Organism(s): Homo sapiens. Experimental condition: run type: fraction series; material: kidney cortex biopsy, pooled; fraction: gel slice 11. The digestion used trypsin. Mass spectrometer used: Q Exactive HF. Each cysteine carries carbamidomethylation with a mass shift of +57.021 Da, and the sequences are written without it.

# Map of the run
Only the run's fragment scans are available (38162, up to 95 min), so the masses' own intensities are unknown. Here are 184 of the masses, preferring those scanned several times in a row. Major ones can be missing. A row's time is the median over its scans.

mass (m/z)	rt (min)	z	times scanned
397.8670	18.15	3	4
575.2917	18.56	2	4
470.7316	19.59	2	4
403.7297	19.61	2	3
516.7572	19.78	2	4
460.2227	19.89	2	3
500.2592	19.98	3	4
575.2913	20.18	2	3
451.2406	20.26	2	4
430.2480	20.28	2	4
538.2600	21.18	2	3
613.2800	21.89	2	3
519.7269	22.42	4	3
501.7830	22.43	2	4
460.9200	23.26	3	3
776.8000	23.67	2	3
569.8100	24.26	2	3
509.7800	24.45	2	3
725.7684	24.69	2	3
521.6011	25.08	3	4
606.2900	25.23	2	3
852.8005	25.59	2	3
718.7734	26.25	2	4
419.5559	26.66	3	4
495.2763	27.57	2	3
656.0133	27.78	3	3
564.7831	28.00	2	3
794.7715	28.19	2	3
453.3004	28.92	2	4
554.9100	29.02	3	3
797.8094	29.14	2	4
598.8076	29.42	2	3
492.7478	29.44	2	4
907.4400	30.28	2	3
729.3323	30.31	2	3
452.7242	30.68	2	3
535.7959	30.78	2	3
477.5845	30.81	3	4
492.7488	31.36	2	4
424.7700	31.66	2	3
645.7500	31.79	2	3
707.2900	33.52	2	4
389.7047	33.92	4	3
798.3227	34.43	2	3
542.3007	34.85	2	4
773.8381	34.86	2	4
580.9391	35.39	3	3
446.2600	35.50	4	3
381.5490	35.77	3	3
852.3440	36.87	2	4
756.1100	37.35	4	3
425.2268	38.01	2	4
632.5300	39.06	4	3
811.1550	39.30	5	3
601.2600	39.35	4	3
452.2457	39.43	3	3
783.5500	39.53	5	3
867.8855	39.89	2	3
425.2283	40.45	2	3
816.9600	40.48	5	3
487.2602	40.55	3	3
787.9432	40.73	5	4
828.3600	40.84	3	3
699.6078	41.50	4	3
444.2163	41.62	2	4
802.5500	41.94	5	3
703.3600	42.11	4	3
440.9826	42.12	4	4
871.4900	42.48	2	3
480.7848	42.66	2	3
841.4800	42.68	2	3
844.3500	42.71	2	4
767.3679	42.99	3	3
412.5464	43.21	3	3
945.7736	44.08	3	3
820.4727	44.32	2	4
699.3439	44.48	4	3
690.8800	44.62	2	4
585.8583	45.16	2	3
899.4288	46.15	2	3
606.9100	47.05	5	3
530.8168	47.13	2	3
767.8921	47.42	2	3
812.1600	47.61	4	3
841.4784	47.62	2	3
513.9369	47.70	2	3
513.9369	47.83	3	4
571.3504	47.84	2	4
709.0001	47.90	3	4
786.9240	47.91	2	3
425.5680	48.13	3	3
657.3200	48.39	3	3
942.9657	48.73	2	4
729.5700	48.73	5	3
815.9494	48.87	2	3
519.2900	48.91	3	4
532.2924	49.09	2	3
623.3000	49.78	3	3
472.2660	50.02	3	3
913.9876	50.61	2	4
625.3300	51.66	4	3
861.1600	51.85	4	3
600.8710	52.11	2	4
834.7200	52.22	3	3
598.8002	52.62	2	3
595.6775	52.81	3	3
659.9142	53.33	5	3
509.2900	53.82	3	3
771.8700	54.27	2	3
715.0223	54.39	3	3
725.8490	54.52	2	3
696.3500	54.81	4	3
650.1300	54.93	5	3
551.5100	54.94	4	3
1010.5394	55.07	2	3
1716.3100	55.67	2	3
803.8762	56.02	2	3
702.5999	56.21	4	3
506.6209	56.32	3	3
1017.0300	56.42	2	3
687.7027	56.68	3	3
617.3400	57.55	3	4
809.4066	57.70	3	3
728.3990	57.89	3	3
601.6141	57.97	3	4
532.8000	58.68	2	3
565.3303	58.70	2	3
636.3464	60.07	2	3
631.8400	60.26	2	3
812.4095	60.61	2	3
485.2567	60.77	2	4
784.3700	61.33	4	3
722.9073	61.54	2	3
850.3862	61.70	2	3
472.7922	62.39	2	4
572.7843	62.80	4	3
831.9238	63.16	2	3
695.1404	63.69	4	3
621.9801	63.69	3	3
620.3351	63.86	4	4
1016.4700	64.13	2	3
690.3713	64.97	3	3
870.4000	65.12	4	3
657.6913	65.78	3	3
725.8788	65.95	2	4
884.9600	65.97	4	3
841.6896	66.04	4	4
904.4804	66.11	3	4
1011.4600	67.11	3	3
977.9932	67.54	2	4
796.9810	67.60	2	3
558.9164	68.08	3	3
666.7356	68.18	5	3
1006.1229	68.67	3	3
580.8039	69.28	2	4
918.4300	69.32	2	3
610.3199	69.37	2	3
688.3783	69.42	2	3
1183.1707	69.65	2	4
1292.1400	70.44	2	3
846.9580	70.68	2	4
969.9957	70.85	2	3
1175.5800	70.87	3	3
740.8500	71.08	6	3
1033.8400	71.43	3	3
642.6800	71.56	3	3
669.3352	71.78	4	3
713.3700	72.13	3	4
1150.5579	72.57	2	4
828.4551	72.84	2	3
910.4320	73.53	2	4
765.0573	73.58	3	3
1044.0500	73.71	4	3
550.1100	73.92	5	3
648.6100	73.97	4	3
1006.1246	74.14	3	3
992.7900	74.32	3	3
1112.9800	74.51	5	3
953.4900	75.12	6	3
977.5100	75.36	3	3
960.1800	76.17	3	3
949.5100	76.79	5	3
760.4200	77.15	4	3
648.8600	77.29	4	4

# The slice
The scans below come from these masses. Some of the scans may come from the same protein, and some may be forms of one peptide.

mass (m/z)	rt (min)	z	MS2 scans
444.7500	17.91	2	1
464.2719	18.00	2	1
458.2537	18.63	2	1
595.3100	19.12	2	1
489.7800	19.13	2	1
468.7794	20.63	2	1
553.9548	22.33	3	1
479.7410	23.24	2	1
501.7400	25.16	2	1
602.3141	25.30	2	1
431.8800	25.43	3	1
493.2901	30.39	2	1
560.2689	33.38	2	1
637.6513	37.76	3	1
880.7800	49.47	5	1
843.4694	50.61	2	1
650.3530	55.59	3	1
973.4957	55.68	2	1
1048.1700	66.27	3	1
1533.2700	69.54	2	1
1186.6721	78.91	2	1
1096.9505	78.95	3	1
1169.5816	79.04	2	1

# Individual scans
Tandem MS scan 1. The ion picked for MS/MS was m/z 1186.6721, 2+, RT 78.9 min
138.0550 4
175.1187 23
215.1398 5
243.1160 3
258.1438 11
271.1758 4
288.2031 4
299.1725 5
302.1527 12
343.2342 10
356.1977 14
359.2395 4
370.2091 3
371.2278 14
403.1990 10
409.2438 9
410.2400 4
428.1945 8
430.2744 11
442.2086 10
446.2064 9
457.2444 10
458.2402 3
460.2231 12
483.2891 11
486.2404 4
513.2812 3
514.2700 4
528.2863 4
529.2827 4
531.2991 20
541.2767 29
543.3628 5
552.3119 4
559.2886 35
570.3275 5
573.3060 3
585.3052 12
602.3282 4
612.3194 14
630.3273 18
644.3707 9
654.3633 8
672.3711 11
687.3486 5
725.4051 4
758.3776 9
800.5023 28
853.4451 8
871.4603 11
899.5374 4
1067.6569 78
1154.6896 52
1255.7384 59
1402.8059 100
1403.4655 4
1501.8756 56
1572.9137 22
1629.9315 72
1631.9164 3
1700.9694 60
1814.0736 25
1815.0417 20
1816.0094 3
Top candidate: GMLTGVIAGAVFTSPAVGSILAAIR (99%)
From: Triokinase/FMN cyclase (TKFC, Q3LXA3)
Peak assignments: {"1402.8059": "y14", "1067.6569": "y11", "1629.9315": "y17", "1700.9694": "y18", "1255.7384": "y13", "1501.8756": "y15", "1154.6896": "y12", "559.2886": "b6", "541.2767": "b6-18", "800.5023": "y8", "1814.0736": "y19", "175.1187": "y1", "1572.9137": "y16", "531.2991": "a6", "371.2278": "internal-LTGV", "302.1527": "b3", "460.2231": "b5", "871.4603": "b10", "430.2744": "y4", "258.1438": "internal-TGV", "672.3711": "b7", "442.2086": "b5-18", "403.1990": "b4", "654.3633": "b7-18", "299.1725": "internal-AGAV", "543.3628": "y5", "215.1398": "internal-LT", "288.2031": "y2", "359.2395": "y3", "271.1758": "y2-17", "725.4051": "b8-18"}

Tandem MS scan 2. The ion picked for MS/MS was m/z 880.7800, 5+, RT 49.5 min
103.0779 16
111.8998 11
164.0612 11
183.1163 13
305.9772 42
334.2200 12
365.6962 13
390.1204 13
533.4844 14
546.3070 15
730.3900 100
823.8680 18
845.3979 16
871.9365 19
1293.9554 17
Top candidate: QYDEDGHTSEEKEGDATKDSLDDLFPNEEEEDPSNGLSR as its M+2 isotope (50%); alternatively QYDEDGHTSEEKEGDATKDSLDDLFPN[Deamidated]EEEEDPSNGLSR as its M+1 isotope (5%)
Deamidation and a 13C precursor both add about 1 Da.
From: Kinesin light chain 4 (KLC4, Q9NSK0), if the peptide is right
Peak assignments, assuming the first: {"730.3900": "y7", "845.3979": "y8", "546.3070": "y5", "365.6962": "y7(2+)"}

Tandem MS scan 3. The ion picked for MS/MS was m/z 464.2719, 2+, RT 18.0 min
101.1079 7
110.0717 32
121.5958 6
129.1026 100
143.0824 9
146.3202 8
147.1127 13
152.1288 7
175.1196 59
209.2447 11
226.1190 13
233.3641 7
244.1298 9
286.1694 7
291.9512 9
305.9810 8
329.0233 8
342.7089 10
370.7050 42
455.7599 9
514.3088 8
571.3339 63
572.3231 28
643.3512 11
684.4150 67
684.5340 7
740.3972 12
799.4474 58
Top candidate: KDIGPNKR (99%)
From: Heat shock-related 70 kDa protein 2 (HSPA2, P54652)
Peak assignments: {"684.4150": "y6", "571.3339": "y5", "175.1196": "y1", "799.4474": "y7", "226.1190": "b2-18", "342.7089": "y6(2+)", "244.1298": "b2", "455.7599": "precursor-17(2+)", "514.3088": "y4", "286.1694": "y5(2+)", "101.1079": "a1"}

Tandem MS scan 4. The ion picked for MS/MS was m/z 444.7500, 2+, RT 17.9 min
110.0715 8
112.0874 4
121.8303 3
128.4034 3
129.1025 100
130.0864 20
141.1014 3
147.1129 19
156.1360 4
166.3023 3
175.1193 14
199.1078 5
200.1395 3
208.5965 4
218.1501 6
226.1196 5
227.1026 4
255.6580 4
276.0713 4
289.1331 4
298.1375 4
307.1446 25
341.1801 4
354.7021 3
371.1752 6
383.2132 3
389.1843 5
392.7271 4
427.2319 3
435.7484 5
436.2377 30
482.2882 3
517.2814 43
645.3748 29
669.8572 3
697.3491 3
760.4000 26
Top candidate: KDKPLCK (90%)
From: PDZ and LIM domain protein 5 (PDLIM5, Q96HC4)
Peak assignments: {"129.1025": "y1-18", "517.2814": "y4", "436.2377": "precursor-17(2+)", "645.3748": "y5", "760.4000": "y6", "307.1446": "y2", "130.0864": "y1-17", "147.1129": "y1", "371.1752": "internal-PLC", "226.1196": "b2-18", "435.7484": "precursor-18(2+)", "289.1331": "y2-18", "341.1801": "internal-DKP", "227.1026": "b2-17"}

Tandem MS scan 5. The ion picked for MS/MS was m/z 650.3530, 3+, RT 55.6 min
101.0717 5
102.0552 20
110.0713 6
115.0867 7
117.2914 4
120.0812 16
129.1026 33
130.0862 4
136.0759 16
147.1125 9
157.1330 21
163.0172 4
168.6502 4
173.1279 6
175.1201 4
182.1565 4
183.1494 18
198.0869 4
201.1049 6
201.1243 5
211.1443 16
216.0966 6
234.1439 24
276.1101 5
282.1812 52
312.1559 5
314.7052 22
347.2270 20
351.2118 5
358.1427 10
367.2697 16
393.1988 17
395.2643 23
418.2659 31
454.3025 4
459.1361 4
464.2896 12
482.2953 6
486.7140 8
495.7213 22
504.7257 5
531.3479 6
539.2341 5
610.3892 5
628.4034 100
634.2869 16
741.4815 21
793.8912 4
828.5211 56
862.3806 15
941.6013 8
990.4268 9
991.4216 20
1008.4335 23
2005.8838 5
Top candidate: QSYKGSPMEISLPIALSK (99%)
From: Leukotriene A-4 hydrolase (LTA4H, P09960)
Peak assignments: {"628.4034": "y6", "828.5211": "y8", "282.1812": "internal-PIA", "129.1026": "y1-18", "418.2659": "y4", "234.1439": "y2", "395.2643": "internal-LPIA", "1008.4335": "b9", "314.7052": "y6(2+)", "495.7213": "b9-18(2+)", "741.4815": "y7", "991.4216": "b9-17", "347.2270": "y3", "102.0552": "immonium E", "183.1494": "internal-LP-28", "634.2869": "b6-17", "136.0759": "immonium Y", "211.1443": "internal-LP", "862.3806": "b8-17", "358.1427": "internal-PME", "147.1125": "y1", "990.4268": "b9-18", "941.6013": "y9", "482.2953": "internal-PIALS", "531.3479": "y5", "216.0966": "b2", "504.7257": "b9(2+)", "201.1243": "y4-17(2+)", "610.3892": "y6-18", "101.0717": "a1", "130.0862": "y1-17", "198.0869": "b2-18"}

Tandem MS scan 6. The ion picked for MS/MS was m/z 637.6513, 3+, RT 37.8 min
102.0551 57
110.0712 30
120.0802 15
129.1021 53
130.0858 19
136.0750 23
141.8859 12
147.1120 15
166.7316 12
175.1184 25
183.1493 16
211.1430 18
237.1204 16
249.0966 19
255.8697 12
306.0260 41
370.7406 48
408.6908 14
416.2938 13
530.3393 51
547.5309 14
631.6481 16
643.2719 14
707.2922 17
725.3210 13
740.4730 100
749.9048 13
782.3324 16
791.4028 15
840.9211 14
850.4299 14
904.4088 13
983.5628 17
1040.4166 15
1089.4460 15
Top candidate: QHM[Oxidation]DITGEENPLNKLR (90%)
From: Aminopeptidase B (RNPEP, Q9H4A4)
Peak assignments: {"740.4730": "y6", "102.0551": "immonium E", "530.3393": "y4", "370.7406": "y6(2+)", "110.0712": "immonium H", "175.1184": "y1", "249.0966": "b2-17", "211.1430": "internal-PL", "983.5628": "y8", "183.1493": "internal-PL-28", "631.6481": "precursor-18(3+)", "749.9048": "y13(2+)", "416.2938": "y3"}

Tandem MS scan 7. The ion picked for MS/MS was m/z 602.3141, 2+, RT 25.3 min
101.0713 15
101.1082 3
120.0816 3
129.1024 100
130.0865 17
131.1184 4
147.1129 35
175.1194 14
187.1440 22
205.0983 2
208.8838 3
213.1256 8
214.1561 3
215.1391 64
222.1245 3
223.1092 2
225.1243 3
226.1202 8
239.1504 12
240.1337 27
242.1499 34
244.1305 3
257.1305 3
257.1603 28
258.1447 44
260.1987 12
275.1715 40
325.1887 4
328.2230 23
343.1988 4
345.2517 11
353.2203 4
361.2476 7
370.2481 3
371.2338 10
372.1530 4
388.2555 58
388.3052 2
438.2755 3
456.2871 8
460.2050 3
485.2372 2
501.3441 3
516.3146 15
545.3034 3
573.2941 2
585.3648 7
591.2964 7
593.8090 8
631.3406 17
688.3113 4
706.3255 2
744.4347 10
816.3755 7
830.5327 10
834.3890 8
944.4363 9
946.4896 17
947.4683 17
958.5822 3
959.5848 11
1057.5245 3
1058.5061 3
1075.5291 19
Top candidate: KQEEETAQLK (99%)
From: Rab GTPase-activating protein 1-like, isoform 10 (RABGAP1L, B7ZAP0)
Peak assignments: {"129.1024": "y1-18", "388.2555": "y3", "147.1129": "y1", "257.1603": "b2", "240.1337": "b2-17", "1075.5291": "y9", "947.4683": "y8", "130.0865": "y1-17", "101.0713": "immonium Q", "239.1504": "b2-18", "260.1987": "y2", "371.2338": "y3-17", "944.4363": "b8", "593.8090": "precursor-17(2+)", "816.3755": "b7", "101.1082": "a1", "1058.5061": "y9-17", "370.2481": "y3-18", "1057.5245": "b9"}

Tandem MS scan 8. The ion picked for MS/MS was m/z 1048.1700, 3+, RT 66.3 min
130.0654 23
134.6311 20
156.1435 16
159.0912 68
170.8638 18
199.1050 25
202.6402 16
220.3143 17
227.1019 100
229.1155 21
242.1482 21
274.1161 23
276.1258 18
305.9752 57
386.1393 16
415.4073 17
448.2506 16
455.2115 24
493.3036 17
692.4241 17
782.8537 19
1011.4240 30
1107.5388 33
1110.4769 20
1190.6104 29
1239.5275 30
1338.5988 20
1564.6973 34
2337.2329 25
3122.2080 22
Top candidate: IQLWGHGIAVDWAEPEVEVDEDTMSSVK as its M+2 isotope (90%)
From: APOBEC1 complementation factor (A1CF, Q9NQ94)
Peak assignments: {"159.0912": "immonium W", "1564.6973": "y14", "1011.4240": "y9", "1239.5275": "y11", "1190.6104": "b11", "455.2115": "internal-EPEV", "242.1482": "b2", "1110.4769": "y10", "1338.5988": "y12", "782.8537": "y14(2+)"}

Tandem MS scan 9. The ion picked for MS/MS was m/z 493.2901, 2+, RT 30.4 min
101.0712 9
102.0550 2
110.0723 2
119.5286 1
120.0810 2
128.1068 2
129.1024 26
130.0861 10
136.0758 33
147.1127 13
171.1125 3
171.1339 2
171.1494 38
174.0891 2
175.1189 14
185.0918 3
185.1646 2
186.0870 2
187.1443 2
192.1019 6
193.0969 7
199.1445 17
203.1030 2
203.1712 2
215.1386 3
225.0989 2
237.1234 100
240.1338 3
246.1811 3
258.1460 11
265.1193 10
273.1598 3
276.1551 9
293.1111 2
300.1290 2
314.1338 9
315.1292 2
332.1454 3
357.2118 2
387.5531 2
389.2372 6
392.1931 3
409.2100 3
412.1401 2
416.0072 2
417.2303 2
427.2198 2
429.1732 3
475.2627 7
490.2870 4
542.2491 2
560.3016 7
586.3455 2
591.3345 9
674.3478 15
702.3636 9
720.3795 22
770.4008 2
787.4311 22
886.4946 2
Top candidate: VVINGQEVK (99%)
From: Leukotriene A-4 hydrolase (LTA4H, P09960)
Peak assignments: {"171.1494": "a2", "129.1024": "y1-18", "787.4311": "y7", "199.1445": "b2", "674.3478": "y6", "147.1127": "y1", "130.0861": "y1-17", "101.0712": "immonium Q", "560.3016": "y5", "246.1811": "y2", "429.1732": "internal-NGQE", "886.4946": "y8", "357.2118": "y3-18", "300.1290": "internal-NGQ", "102.0550": "immonium E", "770.4008": "y7-17", "315.1292": "internal-GQE"}
Probable co-eluting peptide: TYETTLEK [z=2] - b2 265.1193, y2 276.1551, y3 389.2372, y4 490.2870, y5 591.3345, y6 720.3795

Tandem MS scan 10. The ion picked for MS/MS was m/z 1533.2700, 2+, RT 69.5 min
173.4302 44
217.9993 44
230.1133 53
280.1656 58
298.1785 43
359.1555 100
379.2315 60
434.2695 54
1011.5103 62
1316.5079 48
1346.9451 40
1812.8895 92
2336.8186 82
Top candidate: QTEVPLSVPWDPSNQVYLSYNNVSSLK as its M+1 isotope (55%)
From: Acyl-coenzyme A thioesterase 11 (ACOT11, Q8WXI4), if the peptide is right
Peak assignments: {"359.1555": "b3", "1011.5103": "y9", "280.1656": "internal-PLS-18", "230.1133": "b2", "298.1785": "internal-PLS"}

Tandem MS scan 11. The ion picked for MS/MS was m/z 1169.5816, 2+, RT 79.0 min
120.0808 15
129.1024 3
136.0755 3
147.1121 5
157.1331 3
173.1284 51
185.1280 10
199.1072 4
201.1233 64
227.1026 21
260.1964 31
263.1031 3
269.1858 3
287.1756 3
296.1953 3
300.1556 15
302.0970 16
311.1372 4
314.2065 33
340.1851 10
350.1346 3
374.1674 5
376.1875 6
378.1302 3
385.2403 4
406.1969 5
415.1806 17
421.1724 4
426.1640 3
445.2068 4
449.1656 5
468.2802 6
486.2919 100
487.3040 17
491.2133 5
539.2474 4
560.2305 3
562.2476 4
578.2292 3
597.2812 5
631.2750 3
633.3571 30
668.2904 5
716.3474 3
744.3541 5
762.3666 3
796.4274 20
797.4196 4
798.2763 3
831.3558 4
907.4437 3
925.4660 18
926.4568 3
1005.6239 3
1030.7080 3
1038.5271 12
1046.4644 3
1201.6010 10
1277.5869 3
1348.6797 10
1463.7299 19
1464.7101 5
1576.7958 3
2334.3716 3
Top candidate: SILADDFLDFYLEYFPELK (99%)
From: Aminopeptidase B (RNPEP, Q9H4A4)
Peak assignments: {"486.2919": "y4", "201.1233": "b2", "173.1284": "a2", "314.2065": "b3", "260.1964": "y2", "633.3571": "y5", "227.1026": "internal-PE", "796.4274": "y6", "925.4660": "y7", "415.1806": "internal-LADD", "302.0970": "internal-ADD", "300.1556": "internal-LAD", "120.0808": "immonium F", "340.1851": "internal-PEL", "185.1280": "internal-LA", "1348.6797": "y10", "1201.6010": "y9", "376.1875": "internal-DFL", "468.2802": "y4-18", "449.1656": "internal-ADDF", "406.1969": "internal-YLE", "597.2812": "b6-18", "374.1674": "internal-FPE", "147.1121": "y1", "744.3541": "b7-18", "491.2133": "internal-DDFL", "539.2474": "internal-LDFY", "199.1072": "internal-PE-28", "311.1372": "internal-FY", "385.2403": "b4", "1576.7958": "y12", "426.1640": "internal-DFY", "136.0755": "immonium Y", "296.1953": "b3-18", "129.1024": "y1-18", "907.4437": "y7-18", "762.3666": "b7", "263.1031": "internal-DF", "378.1302": "internal-DDF", "157.1331": "internal-LA-28"}

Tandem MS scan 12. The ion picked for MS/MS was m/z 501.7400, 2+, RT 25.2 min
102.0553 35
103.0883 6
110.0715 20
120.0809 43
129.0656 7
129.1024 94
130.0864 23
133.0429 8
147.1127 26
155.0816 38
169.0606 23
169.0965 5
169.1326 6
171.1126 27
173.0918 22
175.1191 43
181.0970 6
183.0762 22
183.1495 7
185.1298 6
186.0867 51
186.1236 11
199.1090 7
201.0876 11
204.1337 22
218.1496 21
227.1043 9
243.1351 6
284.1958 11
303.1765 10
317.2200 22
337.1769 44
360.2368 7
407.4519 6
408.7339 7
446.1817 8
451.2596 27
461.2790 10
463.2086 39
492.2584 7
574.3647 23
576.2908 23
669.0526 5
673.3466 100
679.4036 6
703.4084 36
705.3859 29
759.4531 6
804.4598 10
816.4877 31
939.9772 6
Top candidate: EAEPLCQR (99%)
From: Kinesin light chain 4 (KLC4, Q9NSK0) (or a close relative)
Peak assignments: {"673.3466": "y5", "337.1769": "y5(2+)", "175.1191": "y1", "463.2086": "y3", "102.0553": "a1", "576.2908": "y4", "183.0762": "b2-18", "173.0918": "a2", "201.0876": "b2", "303.1765": "y2", "133.0429": "immonium C(cam)", "446.1817": "y3-17"}

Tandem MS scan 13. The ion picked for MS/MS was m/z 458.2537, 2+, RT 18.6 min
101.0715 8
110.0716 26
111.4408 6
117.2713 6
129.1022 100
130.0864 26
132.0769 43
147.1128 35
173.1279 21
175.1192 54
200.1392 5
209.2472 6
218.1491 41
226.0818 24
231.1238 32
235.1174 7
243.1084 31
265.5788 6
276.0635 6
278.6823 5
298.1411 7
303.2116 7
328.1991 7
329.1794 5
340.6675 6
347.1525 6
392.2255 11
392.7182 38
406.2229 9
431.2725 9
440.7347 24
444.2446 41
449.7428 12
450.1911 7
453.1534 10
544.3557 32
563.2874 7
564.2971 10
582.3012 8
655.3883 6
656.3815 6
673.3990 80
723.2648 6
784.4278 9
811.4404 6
Top candidate: NQELQKR (98%)
From: Paraspeckle component 1 (PSPC1, Q8WXF1)
Peak assignments: {"673.3990": "y5", "175.1192": "y1", "392.7182": "y6-17(2+)", "544.3557": "y4", "243.1084": "b2", "226.0818": "b2-17", "449.7428": "precursor-17(2+)", "392.2255": "y6-18(2+)", "784.4278": "y6-17", "431.2725": "y3", "101.0715": "immonium Q", "328.1991": "y5-18(2+)", "303.2116": "y2", "655.3883": "y5-18"}

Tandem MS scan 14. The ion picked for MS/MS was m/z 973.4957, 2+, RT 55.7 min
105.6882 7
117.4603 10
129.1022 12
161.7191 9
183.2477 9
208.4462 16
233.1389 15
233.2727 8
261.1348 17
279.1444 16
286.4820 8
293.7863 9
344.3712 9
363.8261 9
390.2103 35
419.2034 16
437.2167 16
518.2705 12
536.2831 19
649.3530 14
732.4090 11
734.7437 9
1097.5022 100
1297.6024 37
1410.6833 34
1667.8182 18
Top candidate: [Acetyl]-VHSAVITVPAYFNDSQR (35%)
From: Heat shock-related 70 kDa protein 2 (HSPA2, P54652), if the peptide is right
Peak assignments: {"1097.5022": "y9", "1297.6024": "y11", "390.2103": "y3", "1410.6833": "y12", "536.2831": "b5", "1667.8182": "y15", "261.1348": "b2-18", "419.2034": "b4-18", "437.2167": "b4", "279.1444": "b2", "518.2705": "b5-18", "732.4090": "b7-18"}

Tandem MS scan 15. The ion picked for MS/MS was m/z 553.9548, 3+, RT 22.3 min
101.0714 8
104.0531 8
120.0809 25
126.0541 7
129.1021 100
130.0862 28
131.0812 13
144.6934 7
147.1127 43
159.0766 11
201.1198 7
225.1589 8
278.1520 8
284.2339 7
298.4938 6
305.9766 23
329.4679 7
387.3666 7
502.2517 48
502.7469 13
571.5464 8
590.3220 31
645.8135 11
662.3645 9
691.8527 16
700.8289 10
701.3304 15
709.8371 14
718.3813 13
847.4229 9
Top candidate: KLQGTEPRPSSSNMK (90%)
From: Kinesin light chain 4 (KLC4, Q9NSK0)
Peak assignments: {"129.1021": "y1-18", "502.2517": "y9(2+)", "147.1127": "y1", "130.0862": "y1-17", "691.8527": "b13(2+)", "701.3304": "y13-17(2+)", "709.8371": "y13(2+)", "131.0812": "internal-GT-28", "159.0766": "internal-GT", "645.8135": "y12(2+)", "700.8289": "y13-18(2+)", "225.1589": "b2-17", "104.0531": "immonium M", "101.0714": "immonium Q", "278.1520": "y2"}

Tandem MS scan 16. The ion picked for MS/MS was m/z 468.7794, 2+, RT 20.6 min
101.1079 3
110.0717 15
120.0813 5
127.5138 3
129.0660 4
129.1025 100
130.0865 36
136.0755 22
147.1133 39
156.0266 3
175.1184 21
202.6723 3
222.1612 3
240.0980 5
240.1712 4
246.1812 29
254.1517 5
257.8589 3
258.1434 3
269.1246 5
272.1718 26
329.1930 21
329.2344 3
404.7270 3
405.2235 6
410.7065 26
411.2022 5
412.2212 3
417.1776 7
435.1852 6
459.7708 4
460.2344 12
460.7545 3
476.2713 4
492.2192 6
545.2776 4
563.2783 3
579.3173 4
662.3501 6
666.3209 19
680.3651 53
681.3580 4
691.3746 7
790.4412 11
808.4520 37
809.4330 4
Top candidate: KKGFTEVK (99%)
From: Caldesmon (CALD1, Q05682)
Peak assignments: {"129.1025": "y1-18", "680.3651": "y6", "147.1133": "y1", "808.4520": "y7", "130.0865": "y1-17", "246.1812": "y2", "790.4412": "b7", "691.3746": "b6", "435.1852": "internal-GFTE", "662.3501": "y6-18", "120.0813": "immonium F", "459.7708": "precursor-18(2+)", "240.1712": "b2-17", "476.2713": "y4", "101.1079": "a1", "404.7270": "y7(2+)"}

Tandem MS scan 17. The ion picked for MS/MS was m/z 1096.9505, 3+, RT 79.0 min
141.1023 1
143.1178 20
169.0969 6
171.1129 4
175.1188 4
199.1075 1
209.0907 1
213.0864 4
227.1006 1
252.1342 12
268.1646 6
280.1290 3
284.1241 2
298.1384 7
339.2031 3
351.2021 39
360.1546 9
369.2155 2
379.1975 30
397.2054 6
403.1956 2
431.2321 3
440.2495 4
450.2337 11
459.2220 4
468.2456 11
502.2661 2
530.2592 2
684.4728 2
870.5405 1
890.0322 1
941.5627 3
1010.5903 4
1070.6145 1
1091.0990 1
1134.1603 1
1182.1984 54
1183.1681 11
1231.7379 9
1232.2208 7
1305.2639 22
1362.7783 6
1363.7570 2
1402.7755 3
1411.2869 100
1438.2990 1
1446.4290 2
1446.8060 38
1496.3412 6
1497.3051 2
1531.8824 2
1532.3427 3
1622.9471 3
Top candidate: EPAVAPDFVPFVQLRPLSALAEAGEAVLLLR (99%)
From: Uncharacterized protein KIAA2013 (KIAA2013, Q8IYS2)
Peak assignments: {"1411.2869": "y26(2+)", "1182.1984": "y22(2+)", "1446.8060": "y27(2+)", "379.1975": "b4-18", "1305.2639": "y24(2+)", "143.1178": "internal-AV-28", "450.2337": "b5-18", "468.2456": "b5", "1231.7379": "y23(2+)", "360.1546": "internal-PDF", "298.1384": "b3", "268.1646": "internal-PAV", "1496.3412": "y28(2+)", "1362.7783": "y25(2+)", "397.2054": "b4", "169.0969": "internal-PA", "440.2495": "a5", "175.1188": "y1", "213.0864": "internal-PD", "171.1129": "internal-AV", "459.2220": "internal-PDFV", "1010.5903": "y19(2+)", "941.5627": "y9", "280.1290": "b3-18", "1402.7755": "y26-17(2+)", "339.2031": "internal-PAVA", "1622.9471": "y16", "1531.8824": "y29(2+)", "684.4728": "y6", "284.1241": "internal-APD", "199.1075": "a2", "870.5405": "y8", "141.1023": "internal-PA-28", "209.0907": "b2-18", "1438.2990": "y27-17(2+)", "227.1006": "b2", "890.0322": "y17(2+)", "1070.6145": "y10"}

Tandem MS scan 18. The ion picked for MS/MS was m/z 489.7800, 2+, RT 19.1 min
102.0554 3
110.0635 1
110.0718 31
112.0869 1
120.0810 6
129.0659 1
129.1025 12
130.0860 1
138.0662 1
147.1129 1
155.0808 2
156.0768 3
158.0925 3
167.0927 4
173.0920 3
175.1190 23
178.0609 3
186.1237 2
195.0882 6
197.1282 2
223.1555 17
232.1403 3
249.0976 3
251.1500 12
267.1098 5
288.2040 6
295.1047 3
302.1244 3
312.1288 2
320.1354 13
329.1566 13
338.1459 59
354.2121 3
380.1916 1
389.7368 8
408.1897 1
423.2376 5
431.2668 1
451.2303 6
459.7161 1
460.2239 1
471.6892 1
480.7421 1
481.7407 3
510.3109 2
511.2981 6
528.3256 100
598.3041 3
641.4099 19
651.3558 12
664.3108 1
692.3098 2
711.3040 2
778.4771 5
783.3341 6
Top candidate: AEHIPAGKR (99%)
From: PDZ and LIM domain protein 5 (PDLIM5, Q96HC4)
Peak assignments: {"528.3256": "y5", "338.1459": "b3", "110.0718": "immonium H", "175.1190": "y1", "641.4099": "y6", "223.1555": "internal-HI-28", "320.1354": "b3-18", "251.1500": "internal-HI", "389.7368": "y7(2+)", "451.2303": "b4", "511.2981": "y5-17", "423.2376": "a4", "267.1098": "internal-EH", "102.0554": "immonium E", "354.2121": "internal-PAGK", "173.0920": "a2", "158.0925": "y1-17", "249.0976": "internal-EH-18", "186.1237": "internal-GK", "112.0869": "immonium R-17", "380.1916": "internal-EHI", "129.0659": "internal-AG"}

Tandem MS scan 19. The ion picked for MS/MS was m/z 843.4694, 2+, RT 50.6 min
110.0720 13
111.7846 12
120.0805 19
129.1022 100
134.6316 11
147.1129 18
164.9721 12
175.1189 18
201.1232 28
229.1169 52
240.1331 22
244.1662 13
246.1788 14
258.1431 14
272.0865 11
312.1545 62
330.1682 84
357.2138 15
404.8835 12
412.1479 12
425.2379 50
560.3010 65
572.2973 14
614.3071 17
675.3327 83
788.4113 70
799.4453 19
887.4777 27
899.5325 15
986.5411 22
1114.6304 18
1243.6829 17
Compared with scan 9, this peptide measures about 700.36 Da heavier. Recurring here: that scan's y1, y2 and y5.
Top candidate: DLTIEKVVIN[Deamidated]GQEVK (99%)
From: Leukotriene A-4 hydrolase (LTA4H, P09960)
Peak assignments: {"129.1022": "y1-18", "330.1682": "b3", "675.3327": "y6", "788.4113": "y7", "560.3010": "y5", "312.1545": "b3-18", "229.1169": "b2", "425.2379": "b4-18", "201.1232": "a2", "887.4777": "y8", "986.5411": "y9", "240.1331": "internal-EK-18", "799.4453": "b7", "1114.6304": "y10", "147.1129": "y1", "1243.6829": "y11", "357.2138": "y3-18", "246.1788": "y2", "572.2973": "b5", "258.1431": "internal-EK"}

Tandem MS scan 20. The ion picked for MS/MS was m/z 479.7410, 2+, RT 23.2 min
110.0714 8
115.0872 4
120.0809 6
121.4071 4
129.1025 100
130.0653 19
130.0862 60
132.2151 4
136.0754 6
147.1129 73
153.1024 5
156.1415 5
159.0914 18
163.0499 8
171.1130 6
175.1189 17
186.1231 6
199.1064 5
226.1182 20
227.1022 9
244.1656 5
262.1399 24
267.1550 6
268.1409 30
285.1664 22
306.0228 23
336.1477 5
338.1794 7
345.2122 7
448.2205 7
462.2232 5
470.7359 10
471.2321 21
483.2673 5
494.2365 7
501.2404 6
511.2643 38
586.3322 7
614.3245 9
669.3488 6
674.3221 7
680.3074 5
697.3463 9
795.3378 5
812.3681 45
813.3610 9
Top candidate: QRPEWDK (95%)
From: Acyl-coenzyme A thioesterase 11 (ACOT11, Q8WXI4)
Peak assignments: {"129.1025": "y1-18", "147.1129": "y1", "130.0862": "y1-17", "812.3681": "b6", "511.2643": "b4", "268.1409": "b2-17", "262.1399": "y2", "285.1664": "b2", "471.2321": "precursor-17(2+)", "159.0914": "immonium W", "470.7359": "precursor-18(2+)", "227.1022": "internal-PE", "697.3463": "b5", "494.2365": "b4-17", "674.3221": "y5", "448.2205": "y3", "669.3488": "a5", "267.1550": "b2-18", "795.3378": "b6-17", "483.2673": "a4", "680.3074": "b5-17", "199.1064": "internal-PE-28"}

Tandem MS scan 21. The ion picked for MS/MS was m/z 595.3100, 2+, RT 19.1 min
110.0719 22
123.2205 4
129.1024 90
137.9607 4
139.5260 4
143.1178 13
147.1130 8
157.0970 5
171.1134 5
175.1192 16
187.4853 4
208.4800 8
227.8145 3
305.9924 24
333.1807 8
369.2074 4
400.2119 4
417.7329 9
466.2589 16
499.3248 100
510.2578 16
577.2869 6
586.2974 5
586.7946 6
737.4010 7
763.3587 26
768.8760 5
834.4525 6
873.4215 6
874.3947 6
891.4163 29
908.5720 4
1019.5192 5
Top candidate: AVKQGESEVSR (99%)
From: Cytoskeleton-associated protein 4 (CKAP4, Q07065)
Peak assignments: {"891.4163": "y8", "763.3587": "y7", "510.2578": "y9(2+)", "175.1192": "y1", "143.1178": "a2", "874.3947": "y8-17", "586.7946": "precursor-17(2+)", "577.2869": "y5", "1019.5192": "y9", "171.1134": "b2"}

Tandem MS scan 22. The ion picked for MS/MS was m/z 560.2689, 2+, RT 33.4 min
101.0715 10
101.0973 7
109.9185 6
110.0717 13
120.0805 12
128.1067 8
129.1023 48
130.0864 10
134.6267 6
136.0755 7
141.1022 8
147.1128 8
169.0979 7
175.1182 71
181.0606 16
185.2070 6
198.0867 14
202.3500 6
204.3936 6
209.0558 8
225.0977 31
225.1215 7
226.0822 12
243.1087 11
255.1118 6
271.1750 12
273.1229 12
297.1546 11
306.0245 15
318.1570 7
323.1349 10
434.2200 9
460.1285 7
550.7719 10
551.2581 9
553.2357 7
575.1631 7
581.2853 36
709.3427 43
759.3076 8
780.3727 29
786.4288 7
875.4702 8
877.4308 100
Top candidate: QNPAQFCVR (90%)
From: Reticulophagy regulator 2 (RETREG2, Q8NC44)
Peak assignments: {"877.4308": "y7", "175.1182": "y1", "709.3427": "y5", "581.2853": "y4", "225.0977": "b2-18", "780.3727": "y6", "120.0805": "immonium F", "226.0822": "b2-17", "297.1546": "internal-PAQ", "243.1087": "b2", "323.1349": "b3-17", "101.0715": "a1", "434.2200": "y3", "141.1022": "internal-PA-28", "169.0979": "internal-PA"}

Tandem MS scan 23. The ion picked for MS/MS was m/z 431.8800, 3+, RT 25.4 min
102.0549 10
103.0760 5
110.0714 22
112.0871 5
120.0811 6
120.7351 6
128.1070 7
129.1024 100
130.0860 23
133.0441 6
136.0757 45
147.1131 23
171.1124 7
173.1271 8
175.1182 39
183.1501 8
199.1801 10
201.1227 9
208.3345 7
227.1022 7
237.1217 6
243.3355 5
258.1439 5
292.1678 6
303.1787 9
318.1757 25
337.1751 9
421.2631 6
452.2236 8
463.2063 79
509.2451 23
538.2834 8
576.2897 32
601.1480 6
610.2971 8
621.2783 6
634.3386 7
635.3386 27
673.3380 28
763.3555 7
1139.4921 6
Relative to scan 12, the neutral mass is about 291.15 Da heavier. Shared peaks include that scan's y1, y2, y3, y4, y5 and y5(2+).
Top candidate: YKEAEPLCQR (99%)
From: Kinesin light chain 4 (KLC4, Q9NSK0)
Peak assignments: {"463.2063": "y3", "136.0757": "immonium Y", "175.1182": "y1", "576.2897": "y4", "673.3380": "y5", "102.0549": "immonium E", "337.1751": "y5(2+)", "303.1787": "y2", "621.2783": "b5", "292.1678": "b2", "133.0441": "immonium C(cam)", "112.0871": "immonium R-17"}

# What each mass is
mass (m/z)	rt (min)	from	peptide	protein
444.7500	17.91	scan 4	KDKPLCK	PDLIM5
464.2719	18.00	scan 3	KDIGPNKR	HSPA2
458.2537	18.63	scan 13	NQELQKR	PSPC1
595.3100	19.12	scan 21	AVKQGESEVSR	CKAP4
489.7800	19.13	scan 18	AEHIPAGKR	PDLIM5
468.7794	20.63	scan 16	KKGFTEVK	CALD1
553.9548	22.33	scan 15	KLQGTEPRPSSSNMK	KLC4
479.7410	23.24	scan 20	QRPEWDK	ACOT11
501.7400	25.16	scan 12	EAEPLCQR	KLC4 (or a close relative)
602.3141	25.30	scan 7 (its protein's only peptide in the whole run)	KQEEETAQLK	RABGAP1L (rests on one peptide)
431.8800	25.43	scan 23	YKEAEPLCQR	KLC4
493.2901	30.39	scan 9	VVINGQEVK	LTA4H
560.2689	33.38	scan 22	QNPAQFCVR	RETREG2
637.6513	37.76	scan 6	QHM[Oxidation]DITGEENPLNKLR	RNPEP
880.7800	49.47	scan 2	QYDEDGHTSEEKEGDATKDSLDDLFPNEEEEDPSNGLSR as its M+2 isotope (uncertain)	KLC4, if the peptide is right
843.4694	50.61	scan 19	DLTIEKVVIN[Deamidated]GQEVK	LTA4H
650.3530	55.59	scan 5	QSYKGSPMEISLPIALSK	LTA4H
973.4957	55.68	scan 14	[Acetyl]-VHSAVITVPAYFNDSQR (only a guess)	HSPA2, if the peptide is right
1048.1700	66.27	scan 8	IQLWGHGIAVDWAEPEVEVDEDTMSSVK as its M+2 isotope	A1CF
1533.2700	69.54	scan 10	QTEVPLSVPWDPSNQVYLSYNNVSSLK as its M+1 isotope (uncertain)	ACOT11, if the peptide is right
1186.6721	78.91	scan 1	GMLTGVIAGAVFTSPAVGSILAAIR	TKFC
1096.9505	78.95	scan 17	EPAVAPDFVPFVQLRPLSALAEAGEAVLLLR	KIAA2013
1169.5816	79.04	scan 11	SILADDFLDFYLEYFPELK	RNPEP

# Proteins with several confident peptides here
- Scans 4 and 18: 2 peptides of PDZ and LIM domain protein 5 (PDLIM5, Q96HC4). These scans cover residues 408-416 and 582-588 of its 596 residues.
- Scans 5, 9 and 19: 3 peptides of Leukotriene A-4 hydrolase (LTA4H, P09960). These scans cover residues 59-73 and 80-97 of its 611 residues.
- Scans 6 and 11: 2 peptides of Aminopeptidase B (RNPEP, Q9H4A4). These scans cover residues 381-396 and 449-467 of its 650 residues.
- Scans 12, 15 and 23: 3 peptides of Kinesin light chain 4 (KLC4, Q9NSK0). These scans cover residues 311-320 and 572-586 of its 619 residues. 1 of the peptides could also come from a close relative. Scan 2 may belong here too.